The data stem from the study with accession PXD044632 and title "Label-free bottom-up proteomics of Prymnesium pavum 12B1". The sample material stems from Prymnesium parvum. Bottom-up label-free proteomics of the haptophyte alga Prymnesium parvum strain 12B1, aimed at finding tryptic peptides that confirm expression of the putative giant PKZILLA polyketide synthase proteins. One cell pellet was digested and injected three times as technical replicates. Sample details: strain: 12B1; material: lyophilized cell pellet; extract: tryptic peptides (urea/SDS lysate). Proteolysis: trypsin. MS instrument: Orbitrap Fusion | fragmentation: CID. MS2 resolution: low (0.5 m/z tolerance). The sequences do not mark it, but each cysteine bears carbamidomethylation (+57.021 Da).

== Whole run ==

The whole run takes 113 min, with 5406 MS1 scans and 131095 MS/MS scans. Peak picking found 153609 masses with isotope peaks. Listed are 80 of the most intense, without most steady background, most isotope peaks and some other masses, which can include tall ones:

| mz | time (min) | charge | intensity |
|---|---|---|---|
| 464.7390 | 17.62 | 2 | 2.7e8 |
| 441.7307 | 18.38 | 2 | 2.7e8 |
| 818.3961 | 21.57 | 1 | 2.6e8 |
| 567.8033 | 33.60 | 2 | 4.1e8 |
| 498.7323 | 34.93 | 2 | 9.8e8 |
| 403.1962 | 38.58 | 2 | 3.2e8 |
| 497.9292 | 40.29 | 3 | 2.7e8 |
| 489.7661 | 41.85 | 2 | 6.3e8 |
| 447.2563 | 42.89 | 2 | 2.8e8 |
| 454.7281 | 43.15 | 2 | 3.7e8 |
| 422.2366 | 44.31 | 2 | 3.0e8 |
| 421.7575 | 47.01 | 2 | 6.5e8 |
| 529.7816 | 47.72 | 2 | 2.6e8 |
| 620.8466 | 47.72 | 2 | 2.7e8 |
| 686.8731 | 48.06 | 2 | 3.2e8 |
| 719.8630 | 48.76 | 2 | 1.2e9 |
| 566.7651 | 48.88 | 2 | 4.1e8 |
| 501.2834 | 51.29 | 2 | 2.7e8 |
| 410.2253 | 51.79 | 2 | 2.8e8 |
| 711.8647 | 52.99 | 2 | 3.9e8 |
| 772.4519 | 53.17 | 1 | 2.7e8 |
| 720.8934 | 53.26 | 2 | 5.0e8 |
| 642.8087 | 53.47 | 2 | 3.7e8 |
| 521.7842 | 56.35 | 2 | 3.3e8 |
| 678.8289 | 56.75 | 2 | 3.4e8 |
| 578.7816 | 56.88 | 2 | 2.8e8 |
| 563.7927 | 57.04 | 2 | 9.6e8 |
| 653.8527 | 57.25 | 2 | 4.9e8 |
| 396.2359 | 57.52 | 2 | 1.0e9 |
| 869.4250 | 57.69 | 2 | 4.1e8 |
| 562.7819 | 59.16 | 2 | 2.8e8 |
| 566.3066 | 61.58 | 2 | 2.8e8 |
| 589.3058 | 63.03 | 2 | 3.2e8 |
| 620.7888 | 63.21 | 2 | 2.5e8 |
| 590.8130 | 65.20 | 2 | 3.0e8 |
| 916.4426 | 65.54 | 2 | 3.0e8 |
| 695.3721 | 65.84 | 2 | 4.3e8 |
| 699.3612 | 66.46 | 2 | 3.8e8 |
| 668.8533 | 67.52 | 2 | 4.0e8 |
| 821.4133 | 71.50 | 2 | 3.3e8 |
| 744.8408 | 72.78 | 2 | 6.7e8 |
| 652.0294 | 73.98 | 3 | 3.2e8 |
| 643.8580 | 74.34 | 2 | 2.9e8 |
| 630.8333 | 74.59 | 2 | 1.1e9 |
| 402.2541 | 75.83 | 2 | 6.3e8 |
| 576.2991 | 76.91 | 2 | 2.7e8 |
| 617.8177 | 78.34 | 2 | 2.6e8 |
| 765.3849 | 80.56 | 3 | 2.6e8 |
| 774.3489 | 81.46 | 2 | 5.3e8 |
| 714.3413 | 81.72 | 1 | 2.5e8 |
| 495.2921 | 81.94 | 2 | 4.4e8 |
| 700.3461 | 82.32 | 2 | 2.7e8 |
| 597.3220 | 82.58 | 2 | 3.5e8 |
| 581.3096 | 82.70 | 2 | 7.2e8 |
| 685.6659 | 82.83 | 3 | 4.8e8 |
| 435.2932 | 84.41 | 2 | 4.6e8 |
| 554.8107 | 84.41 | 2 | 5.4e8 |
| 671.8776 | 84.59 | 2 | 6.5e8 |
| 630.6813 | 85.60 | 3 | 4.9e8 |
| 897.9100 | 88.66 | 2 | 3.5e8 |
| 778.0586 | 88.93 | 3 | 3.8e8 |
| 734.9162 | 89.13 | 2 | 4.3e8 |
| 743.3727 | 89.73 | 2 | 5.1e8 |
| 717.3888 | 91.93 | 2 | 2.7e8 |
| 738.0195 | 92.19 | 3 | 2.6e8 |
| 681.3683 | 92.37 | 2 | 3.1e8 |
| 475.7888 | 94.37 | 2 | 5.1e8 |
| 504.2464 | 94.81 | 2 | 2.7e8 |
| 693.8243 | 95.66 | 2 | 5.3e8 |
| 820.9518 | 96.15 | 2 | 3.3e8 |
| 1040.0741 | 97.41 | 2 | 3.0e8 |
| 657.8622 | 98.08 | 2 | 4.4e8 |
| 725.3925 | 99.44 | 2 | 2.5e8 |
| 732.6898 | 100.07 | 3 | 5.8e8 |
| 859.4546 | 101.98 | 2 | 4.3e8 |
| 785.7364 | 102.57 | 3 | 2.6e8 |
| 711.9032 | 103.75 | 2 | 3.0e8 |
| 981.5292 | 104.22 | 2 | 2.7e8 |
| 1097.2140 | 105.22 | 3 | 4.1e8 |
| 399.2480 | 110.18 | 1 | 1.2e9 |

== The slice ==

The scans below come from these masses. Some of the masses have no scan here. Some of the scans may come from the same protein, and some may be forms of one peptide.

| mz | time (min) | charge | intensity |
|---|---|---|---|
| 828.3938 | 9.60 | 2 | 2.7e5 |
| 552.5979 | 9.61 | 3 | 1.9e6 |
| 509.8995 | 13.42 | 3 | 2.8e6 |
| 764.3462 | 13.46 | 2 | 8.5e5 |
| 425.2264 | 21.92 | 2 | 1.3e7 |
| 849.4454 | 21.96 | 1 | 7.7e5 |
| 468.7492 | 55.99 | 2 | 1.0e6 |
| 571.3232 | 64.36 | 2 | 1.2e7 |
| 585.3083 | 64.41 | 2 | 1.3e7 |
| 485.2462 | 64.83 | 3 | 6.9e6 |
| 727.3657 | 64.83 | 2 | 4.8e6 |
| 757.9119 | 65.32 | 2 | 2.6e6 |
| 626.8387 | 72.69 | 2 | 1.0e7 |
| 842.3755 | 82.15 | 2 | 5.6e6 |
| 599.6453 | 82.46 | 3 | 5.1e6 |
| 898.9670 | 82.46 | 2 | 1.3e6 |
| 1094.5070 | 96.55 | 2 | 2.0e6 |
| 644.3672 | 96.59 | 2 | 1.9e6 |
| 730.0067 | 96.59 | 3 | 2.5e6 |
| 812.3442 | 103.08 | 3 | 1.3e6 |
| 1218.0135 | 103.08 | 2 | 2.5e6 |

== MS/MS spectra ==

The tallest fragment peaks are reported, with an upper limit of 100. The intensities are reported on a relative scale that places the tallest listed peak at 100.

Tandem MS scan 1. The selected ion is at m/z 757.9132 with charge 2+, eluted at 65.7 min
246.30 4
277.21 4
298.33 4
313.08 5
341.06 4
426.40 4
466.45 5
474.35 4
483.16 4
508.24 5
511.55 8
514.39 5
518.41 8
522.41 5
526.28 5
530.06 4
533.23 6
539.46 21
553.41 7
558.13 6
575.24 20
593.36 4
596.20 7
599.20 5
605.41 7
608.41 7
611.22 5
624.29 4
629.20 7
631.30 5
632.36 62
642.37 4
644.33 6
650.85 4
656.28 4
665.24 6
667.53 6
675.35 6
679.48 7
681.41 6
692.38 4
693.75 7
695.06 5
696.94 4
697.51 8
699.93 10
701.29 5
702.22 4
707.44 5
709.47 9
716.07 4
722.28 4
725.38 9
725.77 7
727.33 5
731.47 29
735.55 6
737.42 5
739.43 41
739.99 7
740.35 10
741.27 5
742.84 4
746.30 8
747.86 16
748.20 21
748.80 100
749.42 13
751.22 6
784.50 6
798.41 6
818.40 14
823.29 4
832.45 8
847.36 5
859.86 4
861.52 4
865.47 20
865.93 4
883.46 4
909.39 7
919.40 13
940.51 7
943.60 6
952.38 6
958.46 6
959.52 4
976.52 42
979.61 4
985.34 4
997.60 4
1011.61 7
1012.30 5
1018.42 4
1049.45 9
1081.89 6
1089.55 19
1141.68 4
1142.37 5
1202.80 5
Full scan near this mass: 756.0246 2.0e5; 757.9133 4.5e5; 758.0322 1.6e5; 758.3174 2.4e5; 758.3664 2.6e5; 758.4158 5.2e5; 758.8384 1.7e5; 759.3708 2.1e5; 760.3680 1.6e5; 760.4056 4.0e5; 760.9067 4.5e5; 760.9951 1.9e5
Peak labels: 246.30 (y2 +AR); 518.41 (y5 +GNT); 575.24 (y6 +G); 632.36 (y7 +G); 731.47 (y8 +V); 818.40 (y9 +S); 919.40 (y10 +T); 976.52 (y11 +G); 1089.55 (y12 +L); 1202.80 (y13 +L); 313.08 (b3 +LAQ); 426.40 (b4 +L); 539.46 (b5 +L); 697.51 (b7 +GT); 784.50 (b8 +S); 883.46 (b9 +V); 940.51 (b10 +G); 997.60 (b11 +G); 522.41 (b5-17); 679.48 (b7-18); 865.47 (b9-18); 979.61 (b11-18); 748.80 (prec-18^2)
Proposed peptide: LAQLLGTSVGGGNTAR
Certainty: very strong
From: Kinesin motor domain-containing protein (AB1Y20_000718, A0AB34K5L5)

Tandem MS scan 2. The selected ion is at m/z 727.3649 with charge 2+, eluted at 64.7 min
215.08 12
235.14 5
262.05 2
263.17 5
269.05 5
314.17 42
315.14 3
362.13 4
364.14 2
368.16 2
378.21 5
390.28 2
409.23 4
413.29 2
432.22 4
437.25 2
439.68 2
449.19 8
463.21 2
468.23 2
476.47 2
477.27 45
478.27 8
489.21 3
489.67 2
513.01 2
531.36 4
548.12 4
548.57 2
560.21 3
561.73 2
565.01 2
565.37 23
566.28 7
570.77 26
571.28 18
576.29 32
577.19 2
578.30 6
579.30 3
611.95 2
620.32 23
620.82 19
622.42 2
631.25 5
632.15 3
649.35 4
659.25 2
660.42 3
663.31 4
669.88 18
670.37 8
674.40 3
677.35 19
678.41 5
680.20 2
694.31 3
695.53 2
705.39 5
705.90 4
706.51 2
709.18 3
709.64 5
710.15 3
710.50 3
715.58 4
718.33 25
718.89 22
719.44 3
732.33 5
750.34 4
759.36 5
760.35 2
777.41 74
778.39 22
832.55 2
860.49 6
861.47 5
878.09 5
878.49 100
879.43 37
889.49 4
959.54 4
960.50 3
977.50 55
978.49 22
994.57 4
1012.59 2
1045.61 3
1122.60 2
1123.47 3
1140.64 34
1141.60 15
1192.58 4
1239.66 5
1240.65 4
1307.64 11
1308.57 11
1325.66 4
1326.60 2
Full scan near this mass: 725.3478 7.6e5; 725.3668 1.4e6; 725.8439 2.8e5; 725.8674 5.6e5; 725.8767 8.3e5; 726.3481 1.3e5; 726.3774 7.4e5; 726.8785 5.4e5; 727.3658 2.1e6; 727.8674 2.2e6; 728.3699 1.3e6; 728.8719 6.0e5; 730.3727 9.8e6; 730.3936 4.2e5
Peak labels: 409.23 (y3 +FDK); 565.37 (y4 +R); 777.41 (y6 +PD); 878.49 (y7 +T); 977.50 (y8 +V); 1140.64 (y9 +Y); 570.77 (y9^2); 1239.66 (y10 +V); 620.32 (y10^2); 669.88 (y11^2 +V); 215.08 (b2 +DV); 314.17 (b3 +V); 477.27 (b4 +Y); 576.29 (b5 +V); 677.35 (b6 +T); 889.49 (b8 +PD); 1045.61 (b9 +R); 1192.58 (b10 +F); 1307.64 (b11 +D); 663.31 (y5-17); 759.36 (y6-18); 860.49 (y7-18); 959.54 (y8-18); 1122.60 (y9-18); 449.19 (a4); 649.35 (a6); 718.33 (prec-18^2); 478.27 (b4+i); 566.28 (y4+i); 577.19 (b5+i); 678.41 (b6+i); 778.39 (y6+i); 879.43 (y7+i); 978.49 (y8+i); 1141.60 (y9+i); 1240.65 (y10+i); 1308.57 (b11+i)
Proposed peptide: DVVYVTPDRFDK
Certainty: very strong
From: Pyruvate phosphate dikinase AMP/ATP-binding domain-containing protein (AB1Y20_016563, A0AB34IA73)

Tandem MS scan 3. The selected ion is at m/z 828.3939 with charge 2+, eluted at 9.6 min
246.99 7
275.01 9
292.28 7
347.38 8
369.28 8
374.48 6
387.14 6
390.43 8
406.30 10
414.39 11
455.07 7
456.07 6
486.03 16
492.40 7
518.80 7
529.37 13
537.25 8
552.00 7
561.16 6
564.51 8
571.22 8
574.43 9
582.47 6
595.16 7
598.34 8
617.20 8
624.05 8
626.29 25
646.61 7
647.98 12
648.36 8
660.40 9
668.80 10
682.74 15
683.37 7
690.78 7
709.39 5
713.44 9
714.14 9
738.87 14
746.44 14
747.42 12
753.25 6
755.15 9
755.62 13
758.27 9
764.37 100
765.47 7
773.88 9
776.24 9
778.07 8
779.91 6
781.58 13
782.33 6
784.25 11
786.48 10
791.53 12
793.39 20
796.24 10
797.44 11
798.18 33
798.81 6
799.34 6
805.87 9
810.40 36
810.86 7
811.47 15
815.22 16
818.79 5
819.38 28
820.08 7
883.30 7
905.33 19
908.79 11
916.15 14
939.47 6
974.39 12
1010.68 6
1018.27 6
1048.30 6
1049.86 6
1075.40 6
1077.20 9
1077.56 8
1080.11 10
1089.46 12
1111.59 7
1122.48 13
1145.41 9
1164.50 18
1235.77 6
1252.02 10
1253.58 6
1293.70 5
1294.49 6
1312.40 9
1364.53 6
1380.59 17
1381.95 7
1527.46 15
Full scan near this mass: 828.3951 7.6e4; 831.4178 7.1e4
Peak labels: 905.33 (y7); 1077.56 (y9 +TA); 1164.50 (y10 +S); 1364.53 (y12 +AE); 682.74 (y12^2); 764.37 (y13^2 +Y); 1122.48 (b10); 626.29 (b11^2 +E); 1380.59 (b12 +E); 387.14 (y3-18); 617.20 (y5-18); 275.01 (b2-17); 561.16 (b5-18); 819.38 (prec-18^2)
Proposed peptide: KYAESTANRTEEEK
Certainty: very strong
From: Pyruvate phosphate dikinase AMP/ATP-binding domain-containing protein (AB1Y20_016563, A0AB34IA73)

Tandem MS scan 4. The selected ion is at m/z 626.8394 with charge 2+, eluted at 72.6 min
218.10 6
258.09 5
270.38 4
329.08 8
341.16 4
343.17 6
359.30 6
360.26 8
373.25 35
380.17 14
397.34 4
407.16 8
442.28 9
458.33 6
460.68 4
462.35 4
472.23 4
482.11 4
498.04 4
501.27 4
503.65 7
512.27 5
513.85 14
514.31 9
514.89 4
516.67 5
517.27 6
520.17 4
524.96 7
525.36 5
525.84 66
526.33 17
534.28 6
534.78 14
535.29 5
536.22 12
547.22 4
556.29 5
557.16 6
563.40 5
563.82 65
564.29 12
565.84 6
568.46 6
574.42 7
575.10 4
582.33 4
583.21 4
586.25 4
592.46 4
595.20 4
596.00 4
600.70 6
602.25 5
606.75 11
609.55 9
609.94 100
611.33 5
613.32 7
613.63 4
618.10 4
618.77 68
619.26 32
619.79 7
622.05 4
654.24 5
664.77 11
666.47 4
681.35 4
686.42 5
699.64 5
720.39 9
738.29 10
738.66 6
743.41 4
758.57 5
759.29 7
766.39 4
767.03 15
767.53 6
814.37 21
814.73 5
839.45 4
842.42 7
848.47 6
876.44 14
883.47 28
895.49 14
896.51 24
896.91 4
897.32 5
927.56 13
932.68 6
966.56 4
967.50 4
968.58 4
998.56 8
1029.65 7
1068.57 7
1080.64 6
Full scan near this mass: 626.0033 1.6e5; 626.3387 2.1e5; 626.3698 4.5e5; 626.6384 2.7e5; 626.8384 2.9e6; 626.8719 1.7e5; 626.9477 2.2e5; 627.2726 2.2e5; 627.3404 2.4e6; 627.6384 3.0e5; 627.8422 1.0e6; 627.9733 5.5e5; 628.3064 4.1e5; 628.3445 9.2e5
Peak labels: none
Proposed peptide: unknown

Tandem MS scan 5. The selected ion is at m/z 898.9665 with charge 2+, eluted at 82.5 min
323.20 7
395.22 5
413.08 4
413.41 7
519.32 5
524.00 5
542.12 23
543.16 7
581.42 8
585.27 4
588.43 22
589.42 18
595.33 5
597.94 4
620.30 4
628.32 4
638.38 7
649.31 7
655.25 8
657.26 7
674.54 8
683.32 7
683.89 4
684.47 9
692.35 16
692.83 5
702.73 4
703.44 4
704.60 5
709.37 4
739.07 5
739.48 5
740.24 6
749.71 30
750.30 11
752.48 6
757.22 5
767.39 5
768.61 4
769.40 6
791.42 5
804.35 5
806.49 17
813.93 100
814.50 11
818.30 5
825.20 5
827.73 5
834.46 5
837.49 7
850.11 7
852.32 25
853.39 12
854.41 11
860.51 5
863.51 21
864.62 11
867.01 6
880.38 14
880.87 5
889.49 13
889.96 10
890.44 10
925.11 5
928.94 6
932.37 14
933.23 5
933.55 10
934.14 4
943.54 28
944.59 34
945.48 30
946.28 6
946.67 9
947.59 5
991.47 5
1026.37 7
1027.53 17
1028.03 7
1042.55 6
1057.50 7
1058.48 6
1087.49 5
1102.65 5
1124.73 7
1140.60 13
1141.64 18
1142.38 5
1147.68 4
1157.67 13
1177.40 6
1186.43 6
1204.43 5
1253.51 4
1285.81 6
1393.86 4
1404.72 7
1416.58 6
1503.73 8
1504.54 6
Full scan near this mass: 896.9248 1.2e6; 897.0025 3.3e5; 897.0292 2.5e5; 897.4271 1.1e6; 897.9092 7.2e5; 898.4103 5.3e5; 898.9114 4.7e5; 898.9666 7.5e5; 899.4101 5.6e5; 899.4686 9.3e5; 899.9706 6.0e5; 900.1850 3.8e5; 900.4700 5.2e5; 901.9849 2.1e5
Peak labels: 806.49 (y7); 943.54 (y8 +H); 1042.55 (y9 +V); 1157.67 (y10 +D); 813.93 (y14^2); 863.51 (y15^2 +V); 991.47 (b9); 1404.72 (b13); 1503.73 (b14 +V); 1140.60 (y10-17); 837.49 (b8-17); 889.96 (prec-18^2); 1504.54 (b14+i)
Proposed peptide: AVPLMQDVHGEQVVFK
Certainty: very strong
From: Pyruvate phosphate dikinase AMP/ATP-binding domain-containing protein (AB1Y20_016563, A0AB34IA73)

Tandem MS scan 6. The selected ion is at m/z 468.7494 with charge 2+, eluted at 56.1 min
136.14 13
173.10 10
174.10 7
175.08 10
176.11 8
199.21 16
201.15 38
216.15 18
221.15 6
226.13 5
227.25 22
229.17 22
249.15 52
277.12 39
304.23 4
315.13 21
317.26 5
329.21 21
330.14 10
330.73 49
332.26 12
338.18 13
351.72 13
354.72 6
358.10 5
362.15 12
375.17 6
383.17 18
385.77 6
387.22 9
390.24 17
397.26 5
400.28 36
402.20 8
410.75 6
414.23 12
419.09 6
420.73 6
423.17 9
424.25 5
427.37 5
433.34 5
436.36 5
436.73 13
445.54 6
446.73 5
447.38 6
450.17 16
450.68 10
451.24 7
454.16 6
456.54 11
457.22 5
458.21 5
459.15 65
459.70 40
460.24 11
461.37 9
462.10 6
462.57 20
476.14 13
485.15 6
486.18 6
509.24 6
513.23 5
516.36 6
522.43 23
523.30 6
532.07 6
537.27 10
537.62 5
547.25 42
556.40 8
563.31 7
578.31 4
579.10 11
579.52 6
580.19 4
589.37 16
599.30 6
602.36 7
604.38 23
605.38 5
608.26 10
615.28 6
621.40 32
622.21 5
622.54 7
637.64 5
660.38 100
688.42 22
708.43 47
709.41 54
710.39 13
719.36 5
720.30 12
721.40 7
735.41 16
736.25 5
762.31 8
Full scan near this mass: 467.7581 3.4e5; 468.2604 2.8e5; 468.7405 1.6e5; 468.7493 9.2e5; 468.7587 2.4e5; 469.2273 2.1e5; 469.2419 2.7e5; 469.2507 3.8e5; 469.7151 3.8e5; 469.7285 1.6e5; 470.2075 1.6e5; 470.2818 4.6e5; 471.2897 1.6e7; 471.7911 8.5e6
Peak labels: 175.08 (y1 +R); 329.21 (y3 +PG); 400.28 (y4 +A); 547.25 (y5 +M(ox)); 660.38 (y6 +L); 330.73 (y6^2); 387.22 (y7^2 +L); 277.12 (b2 +YL); 390.24 (b3 +L); 537.27 (b4 +M(ox)); 608.26 (b5 +A); 762.31 (b7 +PG); 383.17 (y4-17); 249.15 (a2); 459.70 (prec-18^2)
Proposed peptide: YLLM(ox)APGR
Certainty: very strong
From: Pyruvate phosphate dikinase AMP/ATP-binding domain-containing protein (AB1Y20_016563, A0AB34IA73)

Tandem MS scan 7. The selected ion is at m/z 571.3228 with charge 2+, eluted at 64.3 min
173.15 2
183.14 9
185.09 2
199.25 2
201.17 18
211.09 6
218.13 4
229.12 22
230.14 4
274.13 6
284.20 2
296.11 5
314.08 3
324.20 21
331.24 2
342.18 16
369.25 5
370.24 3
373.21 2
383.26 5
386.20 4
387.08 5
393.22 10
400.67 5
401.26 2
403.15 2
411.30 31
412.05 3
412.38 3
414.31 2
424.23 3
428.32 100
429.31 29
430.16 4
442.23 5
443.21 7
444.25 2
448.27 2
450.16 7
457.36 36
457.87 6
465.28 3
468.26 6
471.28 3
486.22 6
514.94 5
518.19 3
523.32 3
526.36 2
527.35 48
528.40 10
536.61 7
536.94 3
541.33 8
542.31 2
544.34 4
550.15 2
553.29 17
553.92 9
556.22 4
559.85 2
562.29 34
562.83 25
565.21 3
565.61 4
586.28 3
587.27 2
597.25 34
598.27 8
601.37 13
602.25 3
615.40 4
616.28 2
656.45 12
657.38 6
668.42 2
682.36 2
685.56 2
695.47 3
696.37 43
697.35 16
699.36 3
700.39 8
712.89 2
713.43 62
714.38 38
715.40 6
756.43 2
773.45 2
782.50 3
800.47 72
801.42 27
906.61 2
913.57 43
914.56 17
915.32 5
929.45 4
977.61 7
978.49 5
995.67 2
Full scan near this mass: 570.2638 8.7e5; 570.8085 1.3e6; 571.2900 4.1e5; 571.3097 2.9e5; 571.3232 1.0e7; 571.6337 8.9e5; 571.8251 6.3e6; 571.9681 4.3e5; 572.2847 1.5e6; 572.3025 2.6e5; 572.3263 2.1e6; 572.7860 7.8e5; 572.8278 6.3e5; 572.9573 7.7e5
Peak labels: 218.13 (y2 +AK); 331.24 (y3 +L); 428.32 (y4 +P); 527.35 (y5 +V); 656.45 (y6 +E); 713.43 (y7 +G); 800.47 (y8 +S); 913.57 (y9 +L); 457.36 (y9^2); 229.12 (b2 +EV); 342.18 (b3 +L); 486.22 (b5 +SG); 615.40 (b6 +E); 695.47 (y7-18); 782.50 (y8-18); 211.09 (b2-18); 324.20 (b3-18); 468.26 (b5-18); 597.25 (b6-18); 977.61 (b10-18); 401.26 (a4); 201.17 (a2 or y2-17); 411.30 (b4-18 or y4-17); 696.37 (b7-18 or y7-17); 562.29 (prec-18^2); 528.40 (y5+i); 598.27 (b6-18+i); 616.28 (b6+i); 657.38 (y6+i); 801.42 (y8+i); 914.56 (y9+i); 978.49 (b10-18+i)
Proposed peptide: EVLSGEVPLAK
Certainty: very strong
From: Pyruvate phosphate dikinase AMP/ATP-binding domain-containing protein (AB1Y20_016563, A0AB34IA73)

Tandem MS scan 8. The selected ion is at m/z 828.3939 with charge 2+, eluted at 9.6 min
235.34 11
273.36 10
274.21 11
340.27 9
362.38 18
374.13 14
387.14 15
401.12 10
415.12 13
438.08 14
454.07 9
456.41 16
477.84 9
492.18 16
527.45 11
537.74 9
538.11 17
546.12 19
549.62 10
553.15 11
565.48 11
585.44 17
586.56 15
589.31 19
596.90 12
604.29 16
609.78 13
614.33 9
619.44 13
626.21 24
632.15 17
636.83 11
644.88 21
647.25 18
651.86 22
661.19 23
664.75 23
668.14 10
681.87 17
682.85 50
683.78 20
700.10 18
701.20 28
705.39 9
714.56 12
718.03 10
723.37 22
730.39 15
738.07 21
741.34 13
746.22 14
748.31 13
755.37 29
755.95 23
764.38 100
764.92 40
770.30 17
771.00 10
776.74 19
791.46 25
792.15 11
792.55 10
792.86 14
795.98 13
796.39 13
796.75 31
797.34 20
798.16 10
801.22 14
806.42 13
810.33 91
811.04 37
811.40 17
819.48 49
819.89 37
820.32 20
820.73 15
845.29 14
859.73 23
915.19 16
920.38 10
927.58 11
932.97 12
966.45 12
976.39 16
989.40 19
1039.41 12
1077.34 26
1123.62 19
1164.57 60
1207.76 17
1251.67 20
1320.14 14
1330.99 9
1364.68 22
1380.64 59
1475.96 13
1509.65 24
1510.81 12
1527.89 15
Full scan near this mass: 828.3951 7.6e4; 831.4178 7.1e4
The same precursor as scan 3 and at about the same time. Recurring here: that scan's b12, y10, y12, y12^2 and y13^2.
Peak labels: 791.46 (y6); 976.39 (y8 +AN); 1164.57 (y10 +ST); 1364.68 (y12 +AE); 682.85 (y12^2); 764.38 (y13^2 +Y); 492.18 (b4); 1251.67 (b11); 1380.64 (b12 +E); 1509.65 (b13 +E); 274.21 (b2-18); 819.48 (prec-18^2); 1510.81 (b13+i)
Proposed peptide: KYAESTANRTEEEK
Certainty: very strong
From: Pyruvate phosphate dikinase AMP/ATP-binding domain-containing protein (AB1Y20_016563, A0AB34IA73)

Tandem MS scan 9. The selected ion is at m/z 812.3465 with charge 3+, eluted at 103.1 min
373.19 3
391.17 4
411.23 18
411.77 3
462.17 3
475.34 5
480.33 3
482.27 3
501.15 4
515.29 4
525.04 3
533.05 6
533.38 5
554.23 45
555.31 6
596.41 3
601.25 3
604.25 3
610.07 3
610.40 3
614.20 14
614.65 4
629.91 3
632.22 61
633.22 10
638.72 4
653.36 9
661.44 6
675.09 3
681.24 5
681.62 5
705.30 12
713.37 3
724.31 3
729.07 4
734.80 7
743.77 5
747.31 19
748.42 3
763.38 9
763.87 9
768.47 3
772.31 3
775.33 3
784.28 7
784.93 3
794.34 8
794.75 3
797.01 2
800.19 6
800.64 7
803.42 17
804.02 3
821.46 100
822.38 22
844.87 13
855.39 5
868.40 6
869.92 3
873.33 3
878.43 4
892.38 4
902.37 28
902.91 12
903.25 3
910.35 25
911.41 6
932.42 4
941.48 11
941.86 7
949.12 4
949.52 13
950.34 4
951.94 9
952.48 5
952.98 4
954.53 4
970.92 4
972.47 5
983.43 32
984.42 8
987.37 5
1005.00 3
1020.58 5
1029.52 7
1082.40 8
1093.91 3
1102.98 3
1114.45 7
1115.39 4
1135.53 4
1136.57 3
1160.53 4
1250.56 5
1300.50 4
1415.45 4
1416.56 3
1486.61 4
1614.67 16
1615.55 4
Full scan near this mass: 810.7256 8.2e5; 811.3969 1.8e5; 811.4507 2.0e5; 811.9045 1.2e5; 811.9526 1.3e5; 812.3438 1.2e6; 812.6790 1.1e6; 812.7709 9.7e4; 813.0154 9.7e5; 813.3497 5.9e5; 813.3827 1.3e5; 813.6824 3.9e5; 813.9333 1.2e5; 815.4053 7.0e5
Peak labels: 391.17 (y3 +EDK); 554.23 (y4 +Y); 653.36 (y5 +V); 724.31 (y6 +A); 821.46 (y7 +P); 411.23 (y7^2); 949.52 (y8 +Q); 1020.58 (y9 +A); 1135.53 (y10 +D); 661.44 (y11^2 +W); 763.38 (y13^2 +GF); 844.87 (y14^2 +Y); 902.37 (y15^2 +D); 951.94 (y16^2 +V); 462.17 (b5); 632.22 (b7 +AV); 747.31 (b8 +D); 910.35 (b9 +Y); 1114.45 (b11 +GF); 1300.50 (b12 +W); 1486.61 (b14 +DA); 1614.67 (b15 +Q); 941.48 (b18^2 +PAV); 373.19 (y3-18); 803.42 (y7-18); 614.20 (b7-18); 555.31 (y4+i); 633.22 (b7+i); 748.42 (b8+i); 822.38 (y7+i); 911.41 (b9+i); 950.34 (y8+i); 1115.39 (b11+i); 1136.57 (y10+i); 1615.55 (b15+i)
Proposed peptide: GDSSDAVDYGFWDAQPAVYEDK
Certainty: very strong
From: Pyruvate phosphate dikinase AMP/ATP-binding domain-containing protein (AB1Y20_016563, A0AB34IA73)

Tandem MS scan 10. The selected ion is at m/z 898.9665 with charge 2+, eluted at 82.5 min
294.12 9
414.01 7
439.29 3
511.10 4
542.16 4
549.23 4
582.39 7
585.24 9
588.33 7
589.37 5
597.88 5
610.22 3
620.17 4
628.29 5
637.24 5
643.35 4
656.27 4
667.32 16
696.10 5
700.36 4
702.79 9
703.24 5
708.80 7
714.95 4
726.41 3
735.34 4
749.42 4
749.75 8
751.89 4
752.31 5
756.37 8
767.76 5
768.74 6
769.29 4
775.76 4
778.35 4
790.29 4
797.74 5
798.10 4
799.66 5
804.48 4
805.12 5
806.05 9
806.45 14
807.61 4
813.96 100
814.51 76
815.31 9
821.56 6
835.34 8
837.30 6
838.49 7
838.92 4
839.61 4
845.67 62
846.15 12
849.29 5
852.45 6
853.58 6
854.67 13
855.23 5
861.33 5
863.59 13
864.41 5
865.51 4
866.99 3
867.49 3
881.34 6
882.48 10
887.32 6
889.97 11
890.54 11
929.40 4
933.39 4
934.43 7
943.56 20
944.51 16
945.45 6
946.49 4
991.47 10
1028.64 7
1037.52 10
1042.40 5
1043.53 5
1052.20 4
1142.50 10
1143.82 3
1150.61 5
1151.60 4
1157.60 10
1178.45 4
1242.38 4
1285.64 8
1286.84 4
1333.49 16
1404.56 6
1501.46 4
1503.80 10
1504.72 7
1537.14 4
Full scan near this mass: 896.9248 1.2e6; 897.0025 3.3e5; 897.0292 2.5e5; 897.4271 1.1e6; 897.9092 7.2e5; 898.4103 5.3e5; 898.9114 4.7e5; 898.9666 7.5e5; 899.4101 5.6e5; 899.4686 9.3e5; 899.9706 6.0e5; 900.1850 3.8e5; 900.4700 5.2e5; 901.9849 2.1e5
The same precursor as scan 5 and at about the same time. The peaks in common include scan 5's b9, b14, y7, y8, y10, y14^2 and y15^2.
Peak labels: 294.12 (y2 +FK); 749.42 (y6); 806.45 (y7 +G); 943.56 (y8 +H); 1157.60 (y10 +DV); 1285.64 (y11 +Q); 643.35 (y11^2); 813.96 (y14^2 +PLM); 863.59 (y15^2 +V); 991.47 (b9); 702.79 (b13^2); 1503.80 (b14 +V); 756.37 (y13-18^2); 889.97 (prec-18^2); 807.61 (y7+i); 1504.72 (b14+i)
Proposed peptide: AVPLMQDVHGEQVVFK
Certainty: very strong
From: Pyruvate phosphate dikinase AMP/ATP-binding domain-containing protein (AB1Y20_016563, A0AB34IA73)

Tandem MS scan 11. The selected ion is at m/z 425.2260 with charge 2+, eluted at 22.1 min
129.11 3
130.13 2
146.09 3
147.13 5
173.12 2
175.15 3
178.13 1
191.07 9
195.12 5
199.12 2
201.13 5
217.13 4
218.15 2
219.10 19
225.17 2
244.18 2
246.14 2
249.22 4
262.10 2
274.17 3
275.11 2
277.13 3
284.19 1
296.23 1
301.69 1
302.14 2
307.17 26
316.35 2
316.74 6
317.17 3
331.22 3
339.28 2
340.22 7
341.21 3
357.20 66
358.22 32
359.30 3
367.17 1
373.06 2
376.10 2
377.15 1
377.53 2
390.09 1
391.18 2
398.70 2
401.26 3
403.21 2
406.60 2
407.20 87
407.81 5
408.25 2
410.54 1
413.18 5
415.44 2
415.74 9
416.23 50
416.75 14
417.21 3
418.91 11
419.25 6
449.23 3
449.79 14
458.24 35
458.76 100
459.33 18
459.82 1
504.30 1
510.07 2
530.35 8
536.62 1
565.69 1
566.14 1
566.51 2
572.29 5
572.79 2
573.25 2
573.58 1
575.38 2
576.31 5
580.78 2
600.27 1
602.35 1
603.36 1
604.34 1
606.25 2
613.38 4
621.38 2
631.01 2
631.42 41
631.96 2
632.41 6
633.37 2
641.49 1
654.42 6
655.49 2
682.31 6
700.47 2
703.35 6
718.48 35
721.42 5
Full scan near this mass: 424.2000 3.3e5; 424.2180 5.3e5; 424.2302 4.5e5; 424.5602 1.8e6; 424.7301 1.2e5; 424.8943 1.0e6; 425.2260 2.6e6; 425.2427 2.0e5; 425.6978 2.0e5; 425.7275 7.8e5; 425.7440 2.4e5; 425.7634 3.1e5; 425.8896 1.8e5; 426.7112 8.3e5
Peak labels: 147.13 (y1 +K); 218.15 (y2 +A); 331.22 (y3 +I); 459.33 (y4 +Q); 530.35 (y5 +A); 631.42 (y6 +T); 718.48 (y7 +S); 219.10 (b2 +MS); 703.35 (b7); 129.11 (y1-18); 613.38 (y6-18); 307.17 (y6-18^2); 302.14 (b3-18); 191.07 (a2); 416.23 (prec-18^2)
Proposed peptide: MSTAQIAK
Certainty: very strong
From: Pyruvate phosphate dikinase AMP/ATP-binding domain-containing protein (AB1Y20_016563, A0AB34IA73)

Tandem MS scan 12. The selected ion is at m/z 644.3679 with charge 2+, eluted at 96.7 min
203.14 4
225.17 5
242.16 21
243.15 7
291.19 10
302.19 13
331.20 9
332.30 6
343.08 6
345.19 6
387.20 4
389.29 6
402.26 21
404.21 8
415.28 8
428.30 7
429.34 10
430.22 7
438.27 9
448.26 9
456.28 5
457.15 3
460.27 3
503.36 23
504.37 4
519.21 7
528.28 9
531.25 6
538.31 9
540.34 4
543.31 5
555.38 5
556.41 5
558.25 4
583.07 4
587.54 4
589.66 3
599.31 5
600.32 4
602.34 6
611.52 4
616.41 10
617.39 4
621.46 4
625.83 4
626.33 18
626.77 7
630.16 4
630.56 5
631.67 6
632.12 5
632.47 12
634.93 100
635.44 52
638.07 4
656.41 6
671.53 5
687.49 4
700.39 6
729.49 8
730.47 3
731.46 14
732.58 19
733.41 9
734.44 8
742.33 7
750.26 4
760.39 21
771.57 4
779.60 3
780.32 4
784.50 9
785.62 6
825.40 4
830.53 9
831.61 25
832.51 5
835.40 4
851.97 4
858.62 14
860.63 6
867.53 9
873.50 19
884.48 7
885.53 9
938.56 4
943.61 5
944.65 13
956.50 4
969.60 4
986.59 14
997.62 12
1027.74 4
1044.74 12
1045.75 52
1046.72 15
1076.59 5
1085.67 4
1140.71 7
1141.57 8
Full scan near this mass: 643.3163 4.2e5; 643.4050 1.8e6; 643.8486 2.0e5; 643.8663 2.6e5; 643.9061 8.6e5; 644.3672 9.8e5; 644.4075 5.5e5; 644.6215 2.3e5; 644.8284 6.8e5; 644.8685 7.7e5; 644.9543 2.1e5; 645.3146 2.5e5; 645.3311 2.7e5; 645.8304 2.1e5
Peak labels: 291.19 (y3 +GSK); 404.21 (y4 +I); 503.36 (y5 +V); 632.47 (y6 +E); 760.39 (y7 +Q); 873.50 (y8 +L); 986.59 (y9 +I); 1085.67 (y10 +V); 203.14 (b2 +MA); 302.19 (b3 +V); 415.28 (b4 +I); 528.28 (b5 +L); 656.41 (b6 +Q); 884.48 (b8 +EV); 997.62 (b9 +I); 1141.57 (b11 +GS); 867.53 (b8-17); 634.93 (prec-18^2); 504.37 (y5+i)
Proposed peptide: MAVILQEVIGSK
Certainty: very strong
From: Pyruvate phosphate dikinase AMP/ATP-binding domain-containing protein (AB1Y20_016563, A0AB34IA73)

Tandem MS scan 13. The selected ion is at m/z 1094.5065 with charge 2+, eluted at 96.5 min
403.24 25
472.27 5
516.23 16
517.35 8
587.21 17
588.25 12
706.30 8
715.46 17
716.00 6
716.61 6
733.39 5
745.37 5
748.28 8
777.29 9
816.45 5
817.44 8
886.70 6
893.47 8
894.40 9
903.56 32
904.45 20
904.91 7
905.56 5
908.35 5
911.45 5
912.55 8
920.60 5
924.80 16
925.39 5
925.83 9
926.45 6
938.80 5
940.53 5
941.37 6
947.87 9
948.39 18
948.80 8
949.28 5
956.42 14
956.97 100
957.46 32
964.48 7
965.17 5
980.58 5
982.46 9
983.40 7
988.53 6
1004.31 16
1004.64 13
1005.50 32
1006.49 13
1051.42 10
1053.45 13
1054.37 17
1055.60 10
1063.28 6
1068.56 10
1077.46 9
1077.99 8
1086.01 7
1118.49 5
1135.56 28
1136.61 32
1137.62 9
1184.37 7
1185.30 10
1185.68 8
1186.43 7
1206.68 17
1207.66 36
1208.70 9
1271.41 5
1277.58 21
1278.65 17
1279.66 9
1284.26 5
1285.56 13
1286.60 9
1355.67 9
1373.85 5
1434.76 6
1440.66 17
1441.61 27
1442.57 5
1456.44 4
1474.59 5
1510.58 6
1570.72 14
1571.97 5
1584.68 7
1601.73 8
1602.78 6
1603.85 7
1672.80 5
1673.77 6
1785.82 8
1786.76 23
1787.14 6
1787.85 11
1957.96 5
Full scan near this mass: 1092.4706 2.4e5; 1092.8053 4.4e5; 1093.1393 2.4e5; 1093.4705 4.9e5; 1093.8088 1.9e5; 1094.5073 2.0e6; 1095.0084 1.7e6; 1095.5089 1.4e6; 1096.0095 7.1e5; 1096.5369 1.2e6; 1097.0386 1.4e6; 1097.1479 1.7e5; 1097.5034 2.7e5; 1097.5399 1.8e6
Peak labels: 403.24 (y4); 516.23 (y5 +L); 587.21 (y6 +A); 715.46 (y7 +Q); 816.45 (y8 +T); 903.56 (y9 +S); 1004.64 (y10 +T); 1135.56 (y11 +M); 1206.68 (y12 +A); 1277.58 (y13 +A); 1440.66 (y14 +Y); 956.42 (y18^2); 748.28 (b6); 911.45 (b7 +Y); 982.46 (b8 +A); 1053.45 (b9 +A); 1184.37 (b10 +M); 1285.56 (b11 +T); 1601.73 (b14 +STQ); 1672.80 (b15 +A); 1785.82 (b16 +L); 1118.49 (y11-17); 893.47 (b7-18); 894.40 (b7-17); 964.48 (b8-18); 1355.67 (b12-17); 1584.68 (b14-17); 904.45 (y9+i); 983.40 (b8+i); 1278.65 (y13+i); 1286.60 (b11+i); 1602.78 (b14+i)
Proposed peptide: YLPNMEYAAMTSTQALGNGR
Certainty: very strong
From: Pyruvate phosphate dikinase AMP/ATP-binding domain-containing protein (AB1Y20_016563, A0AB34IA73)

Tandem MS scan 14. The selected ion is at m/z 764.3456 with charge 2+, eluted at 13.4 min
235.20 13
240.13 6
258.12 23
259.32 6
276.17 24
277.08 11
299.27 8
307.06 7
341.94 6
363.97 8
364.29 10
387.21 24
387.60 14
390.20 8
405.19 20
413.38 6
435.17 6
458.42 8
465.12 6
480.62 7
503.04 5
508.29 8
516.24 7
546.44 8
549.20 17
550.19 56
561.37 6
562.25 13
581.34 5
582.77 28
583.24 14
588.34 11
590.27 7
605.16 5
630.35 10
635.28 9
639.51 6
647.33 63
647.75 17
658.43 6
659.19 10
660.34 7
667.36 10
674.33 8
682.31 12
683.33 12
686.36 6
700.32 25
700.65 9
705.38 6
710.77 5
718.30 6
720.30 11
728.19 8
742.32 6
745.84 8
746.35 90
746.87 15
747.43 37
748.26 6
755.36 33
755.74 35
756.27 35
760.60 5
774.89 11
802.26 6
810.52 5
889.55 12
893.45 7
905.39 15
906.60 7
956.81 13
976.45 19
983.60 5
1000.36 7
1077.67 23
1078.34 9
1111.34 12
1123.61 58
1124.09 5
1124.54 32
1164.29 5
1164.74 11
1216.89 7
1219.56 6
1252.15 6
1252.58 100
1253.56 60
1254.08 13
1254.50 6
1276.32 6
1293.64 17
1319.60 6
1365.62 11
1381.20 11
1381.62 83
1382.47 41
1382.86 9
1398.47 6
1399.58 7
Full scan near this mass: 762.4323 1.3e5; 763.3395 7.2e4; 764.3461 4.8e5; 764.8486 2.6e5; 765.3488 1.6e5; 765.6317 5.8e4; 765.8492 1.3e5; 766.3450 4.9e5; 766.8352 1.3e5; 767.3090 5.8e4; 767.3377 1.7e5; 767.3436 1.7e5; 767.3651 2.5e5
Against scan 3, this peptide measures about 128.10 Da lighter. Recurring here: that scan's y7 and y9. Shifted by that mass, divided by the ion's charge: scan 3's b11^2 to 562.25 (b10^2 here), b12 to 1252.58 (b11 here).
Peak labels: 276.17 (y2 +EK); 405.19 (y3 +E); 635.28 (y5 +TE); 905.39 (y7 +NR); 1077.67 (y9 +TA); 582.77 (y10^2 +S); 1293.64 (y11 +E); 647.33 (y11^2); 235.20 (b2 +YA); 364.29 (b3 +E); 893.45 (b8); 1123.61 (b10 +TE); 562.25 (b10^2); 1252.58 (b11 +E); 1381.62 (b12 +E); 258.12 (y2-18); 516.24 (y4-18); 720.30 (b7-17); 387.21 (y3-18 or y6-18^2); 976.45 (y8 or b9-18); 755.74 (prec-18^2); 756.27 (prec-17^2); 1253.56 (b11+i); 1382.47 (b12+i)
Proposed peptide: YAESTANRTEEEK
Certainty: very strong
From: Pyruvate phosphate dikinase AMP/ATP-binding domain-containing protein (AB1Y20_016563, A0AB34IA73)

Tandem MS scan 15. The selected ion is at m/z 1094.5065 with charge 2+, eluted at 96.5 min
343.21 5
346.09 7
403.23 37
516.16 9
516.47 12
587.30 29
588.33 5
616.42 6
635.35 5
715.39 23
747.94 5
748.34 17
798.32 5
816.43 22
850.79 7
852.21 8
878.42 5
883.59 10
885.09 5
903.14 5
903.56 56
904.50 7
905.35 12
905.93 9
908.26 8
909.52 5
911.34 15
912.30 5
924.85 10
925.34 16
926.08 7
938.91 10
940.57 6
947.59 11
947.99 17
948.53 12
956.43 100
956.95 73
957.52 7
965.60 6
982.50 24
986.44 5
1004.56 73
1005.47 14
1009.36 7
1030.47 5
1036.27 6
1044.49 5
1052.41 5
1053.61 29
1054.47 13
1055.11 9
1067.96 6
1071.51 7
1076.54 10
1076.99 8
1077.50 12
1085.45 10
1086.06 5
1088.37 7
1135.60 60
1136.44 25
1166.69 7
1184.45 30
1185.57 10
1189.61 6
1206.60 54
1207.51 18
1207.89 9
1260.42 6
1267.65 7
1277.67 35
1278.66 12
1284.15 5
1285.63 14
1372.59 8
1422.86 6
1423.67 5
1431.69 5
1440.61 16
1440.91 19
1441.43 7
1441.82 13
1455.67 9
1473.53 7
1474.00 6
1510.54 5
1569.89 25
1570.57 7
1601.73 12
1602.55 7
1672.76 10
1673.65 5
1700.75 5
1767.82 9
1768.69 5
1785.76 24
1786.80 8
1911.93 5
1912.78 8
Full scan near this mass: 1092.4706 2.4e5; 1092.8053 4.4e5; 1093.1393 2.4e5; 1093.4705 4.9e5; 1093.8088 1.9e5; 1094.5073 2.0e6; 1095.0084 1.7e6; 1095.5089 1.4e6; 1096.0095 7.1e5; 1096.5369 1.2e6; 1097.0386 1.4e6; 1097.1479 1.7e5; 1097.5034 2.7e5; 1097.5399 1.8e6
The same precursor as scan 13 and at about the same time. Shared peaks include scan 13's y8, y9, y10, y11, y12, y13, y14 and y18^2.
Peak labels: 403.23 (y4); 516.47 (y5 +L); 587.30 (y6 +A); 715.39 (y7 +Q); 816.43 (y8 +T); 903.56 (y9 +S); 1004.56 (y10 +T); 1135.60 (y11 +M); 1206.60 (y12 +A); 1277.67 (y13 +A); 1440.61 (y14 +Y); 1569.89 (y15 +E); 1700.75 (y16 +M); 908.26 (y17^2 +N); 1911.93 (y18 +P); 956.43 (y18^2); 748.34 (b6); 911.34 (b7 +Y); 982.50 (b8 +A); 1053.61 (b9 +A); 1184.45 (b10 +M); 1285.63 (b11 +T); 1372.59 (b12 +S); 1473.53 (b13 +T); 1601.73 (b14 +Q); 1672.76 (b15 +A); 1785.76 (b16 +L); 986.44 (y10-18); 1189.61 (y12-17); 947.59 (y18-18^2); 1267.65 (b11-18); 1455.67 (b13-18); 1767.82 (b16-18); 1085.45 (prec-18^2); 588.33 (y6+i); 904.50 (y9+i); 912.30 (b7+i); 1005.47 (y10+i); 1054.47 (b9+i); 1136.44 (y11+i); 1185.57 (b10+i); 1207.51 (y12+i); 1278.66 (y13+i); 1602.55 (b14+i); 1673.65 (b15+i); 1768.69 (b16-18+i); 1786.80 (b16+i)
Proposed peptide: YLPNMEYAAMTSTQALGNGR
Certainty: very strong
From: Pyruvate phosphate dikinase AMP/ATP-binding domain-containing protein (AB1Y20_016563, A0AB34IA73)

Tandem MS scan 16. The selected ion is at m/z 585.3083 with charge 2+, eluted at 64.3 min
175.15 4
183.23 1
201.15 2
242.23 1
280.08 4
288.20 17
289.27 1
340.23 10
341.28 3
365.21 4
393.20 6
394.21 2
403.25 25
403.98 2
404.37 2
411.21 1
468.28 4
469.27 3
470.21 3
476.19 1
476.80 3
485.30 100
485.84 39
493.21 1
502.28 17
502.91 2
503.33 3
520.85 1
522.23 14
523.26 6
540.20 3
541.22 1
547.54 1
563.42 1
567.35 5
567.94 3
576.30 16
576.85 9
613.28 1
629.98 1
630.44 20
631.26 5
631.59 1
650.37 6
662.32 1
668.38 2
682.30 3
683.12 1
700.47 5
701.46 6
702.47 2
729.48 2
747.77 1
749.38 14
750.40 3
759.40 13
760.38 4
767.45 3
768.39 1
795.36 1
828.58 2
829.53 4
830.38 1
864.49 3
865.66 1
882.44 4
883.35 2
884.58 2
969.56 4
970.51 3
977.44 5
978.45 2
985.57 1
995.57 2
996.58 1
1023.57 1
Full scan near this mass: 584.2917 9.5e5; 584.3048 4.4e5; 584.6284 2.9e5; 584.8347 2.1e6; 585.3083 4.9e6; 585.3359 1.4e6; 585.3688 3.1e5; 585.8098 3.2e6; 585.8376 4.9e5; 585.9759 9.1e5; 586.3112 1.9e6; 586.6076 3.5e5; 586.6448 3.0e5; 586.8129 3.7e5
Peak labels: 175.15 (y1 +R); 288.20 (y2 +I); 403.25 (y3 +D); 502.28 (y4 +V); 630.44 (y5 +Q); 759.40 (y6 +E); 969.56 (y8 +PL); 540.20 (b5); 668.38 (b6 +Q); 767.45 (b7 +V); 882.44 (b8 +D); 995.57 (b9 +I); 280.08 (b3-18); 393.20 (b4-18); 522.23 (b5-18); 650.37 (b6-18); 749.38 (b7-18); 864.49 (b8-18); 977.44 (b9-18); 485.30 (y8^2 or y4-17); 576.30 (prec-18^2); 394.21 (b4-18+i); 523.26 (b5-18+i); 541.22 (b5+i); 631.26 (y5+i); 760.38 (y6+i); 768.39 (b7+i); 865.66 (b8-18+i); 883.35 (b8+i); 970.51 (y8+i); 996.58 (b9+i)
Proposed peptide: EAPLEQVDIR
Certainty: very strong
From: Pyruvate phosphate dikinase AMP/ATP-binding domain-containing protein (AB1Y20_016563, A0AB34IA73)

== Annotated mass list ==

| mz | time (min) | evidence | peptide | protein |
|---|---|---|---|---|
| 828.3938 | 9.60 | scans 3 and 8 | KYAESTANRTEEEK | Pyruvate phosphate dikinase AMP/ATP-binding domain-containing protein (A0AB34IA73) |
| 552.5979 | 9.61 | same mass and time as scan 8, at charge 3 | KYAESTANRTEEEK | Pyruvate phosphate dikinase AMP/ATP-binding domain-containing protein (A0AB34IA73) |
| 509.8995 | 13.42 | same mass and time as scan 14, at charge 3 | YAESTANRTEEEK | Pyruvate phosphate dikinase AMP/ATP-binding domain-containing protein (A0AB34IA73) |
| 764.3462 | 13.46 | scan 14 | YAESTANRTEEEK | Pyruvate phosphate dikinase AMP/ATP-binding domain-containing protein (A0AB34IA73) |
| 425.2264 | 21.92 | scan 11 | MSTAQIAK | Pyruvate phosphate dikinase AMP/ATP-binding domain-containing protein (A0AB34IA73) |
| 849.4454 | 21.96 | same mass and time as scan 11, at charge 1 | MSTAQIAK | Pyruvate phosphate dikinase AMP/ATP-binding domain-containing protein (A0AB34IA73) |
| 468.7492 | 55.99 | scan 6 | YLLM(ox)APGR | Pyruvate phosphate dikinase AMP/ATP-binding domain-containing protein (A0AB34IA73) |
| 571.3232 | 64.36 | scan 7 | EVLSGEVPLAK | Pyruvate phosphate dikinase AMP/ATP-binding domain-containing protein (A0AB34IA73) |
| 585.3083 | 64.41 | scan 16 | EAPLEQVDIR | Pyruvate phosphate dikinase AMP/ATP-binding domain-containing protein (A0AB34IA73) |
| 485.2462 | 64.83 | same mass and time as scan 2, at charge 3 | DVVYVTPDRFDK | Pyruvate phosphate dikinase AMP/ATP-binding domain-containing protein (A0AB34IA73) |
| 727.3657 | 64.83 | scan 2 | DVVYVTPDRFDK | Pyruvate phosphate dikinase AMP/ATP-binding domain-containing protein (A0AB34IA73) |
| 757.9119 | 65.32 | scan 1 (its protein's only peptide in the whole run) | LAQLLGTSVGGGNTAR | Kinesin motor domain-containing protein (A0AB34K5L5) (rests on one peptide) |
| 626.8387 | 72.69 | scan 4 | unassigned | - |
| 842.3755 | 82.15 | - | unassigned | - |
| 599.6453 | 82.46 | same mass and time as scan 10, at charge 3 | AVPLMQDVHGEQVVFK | Pyruvate phosphate dikinase AMP/ATP-binding domain-containing protein (A0AB34IA73) |
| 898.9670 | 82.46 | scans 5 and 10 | AVPLMQDVHGEQVVFK | Pyruvate phosphate dikinase AMP/ATP-binding domain-containing protein (A0AB34IA73) |
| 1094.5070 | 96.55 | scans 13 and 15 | YLPNMEYAAMTSTQALGNGR | Pyruvate phosphate dikinase AMP/ATP-binding domain-containing protein (A0AB34IA73) |
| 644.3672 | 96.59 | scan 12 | MAVILQEVIGSK | Pyruvate phosphate dikinase AMP/ATP-binding domain-containing protein (A0AB34IA73) |
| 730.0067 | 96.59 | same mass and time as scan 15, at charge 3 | YLPNMEYAAMTSTQALGNGR | Pyruvate phosphate dikinase AMP/ATP-binding domain-containing protein (A0AB34IA73) |
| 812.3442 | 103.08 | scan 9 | GDSSDAVDYGFWDAQPAVYEDK | Pyruvate phosphate dikinase AMP/ATP-binding domain-containing protein (A0AB34IA73) |
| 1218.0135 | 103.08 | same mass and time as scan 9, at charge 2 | GDSSDAVDYGFWDAQPAVYEDK | Pyruvate phosphate dikinase AMP/ATP-binding domain-containing protein (A0AB34IA73) |

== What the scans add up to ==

- Scans 2, 3, 5, 6, 7, 8, 9, 10, 11, 12, 13, 14, 15 and 16: 11 peptides of Pyruvate phosphate dikinase AMP/ATP-binding domain-containing protein (AB1Y20_016563, A0AB34IA73). These scans cover residues 668-693, 803-818, 833-853, 911-930, 936-955, 971-978 and 1040-1061 of its 1113 residues.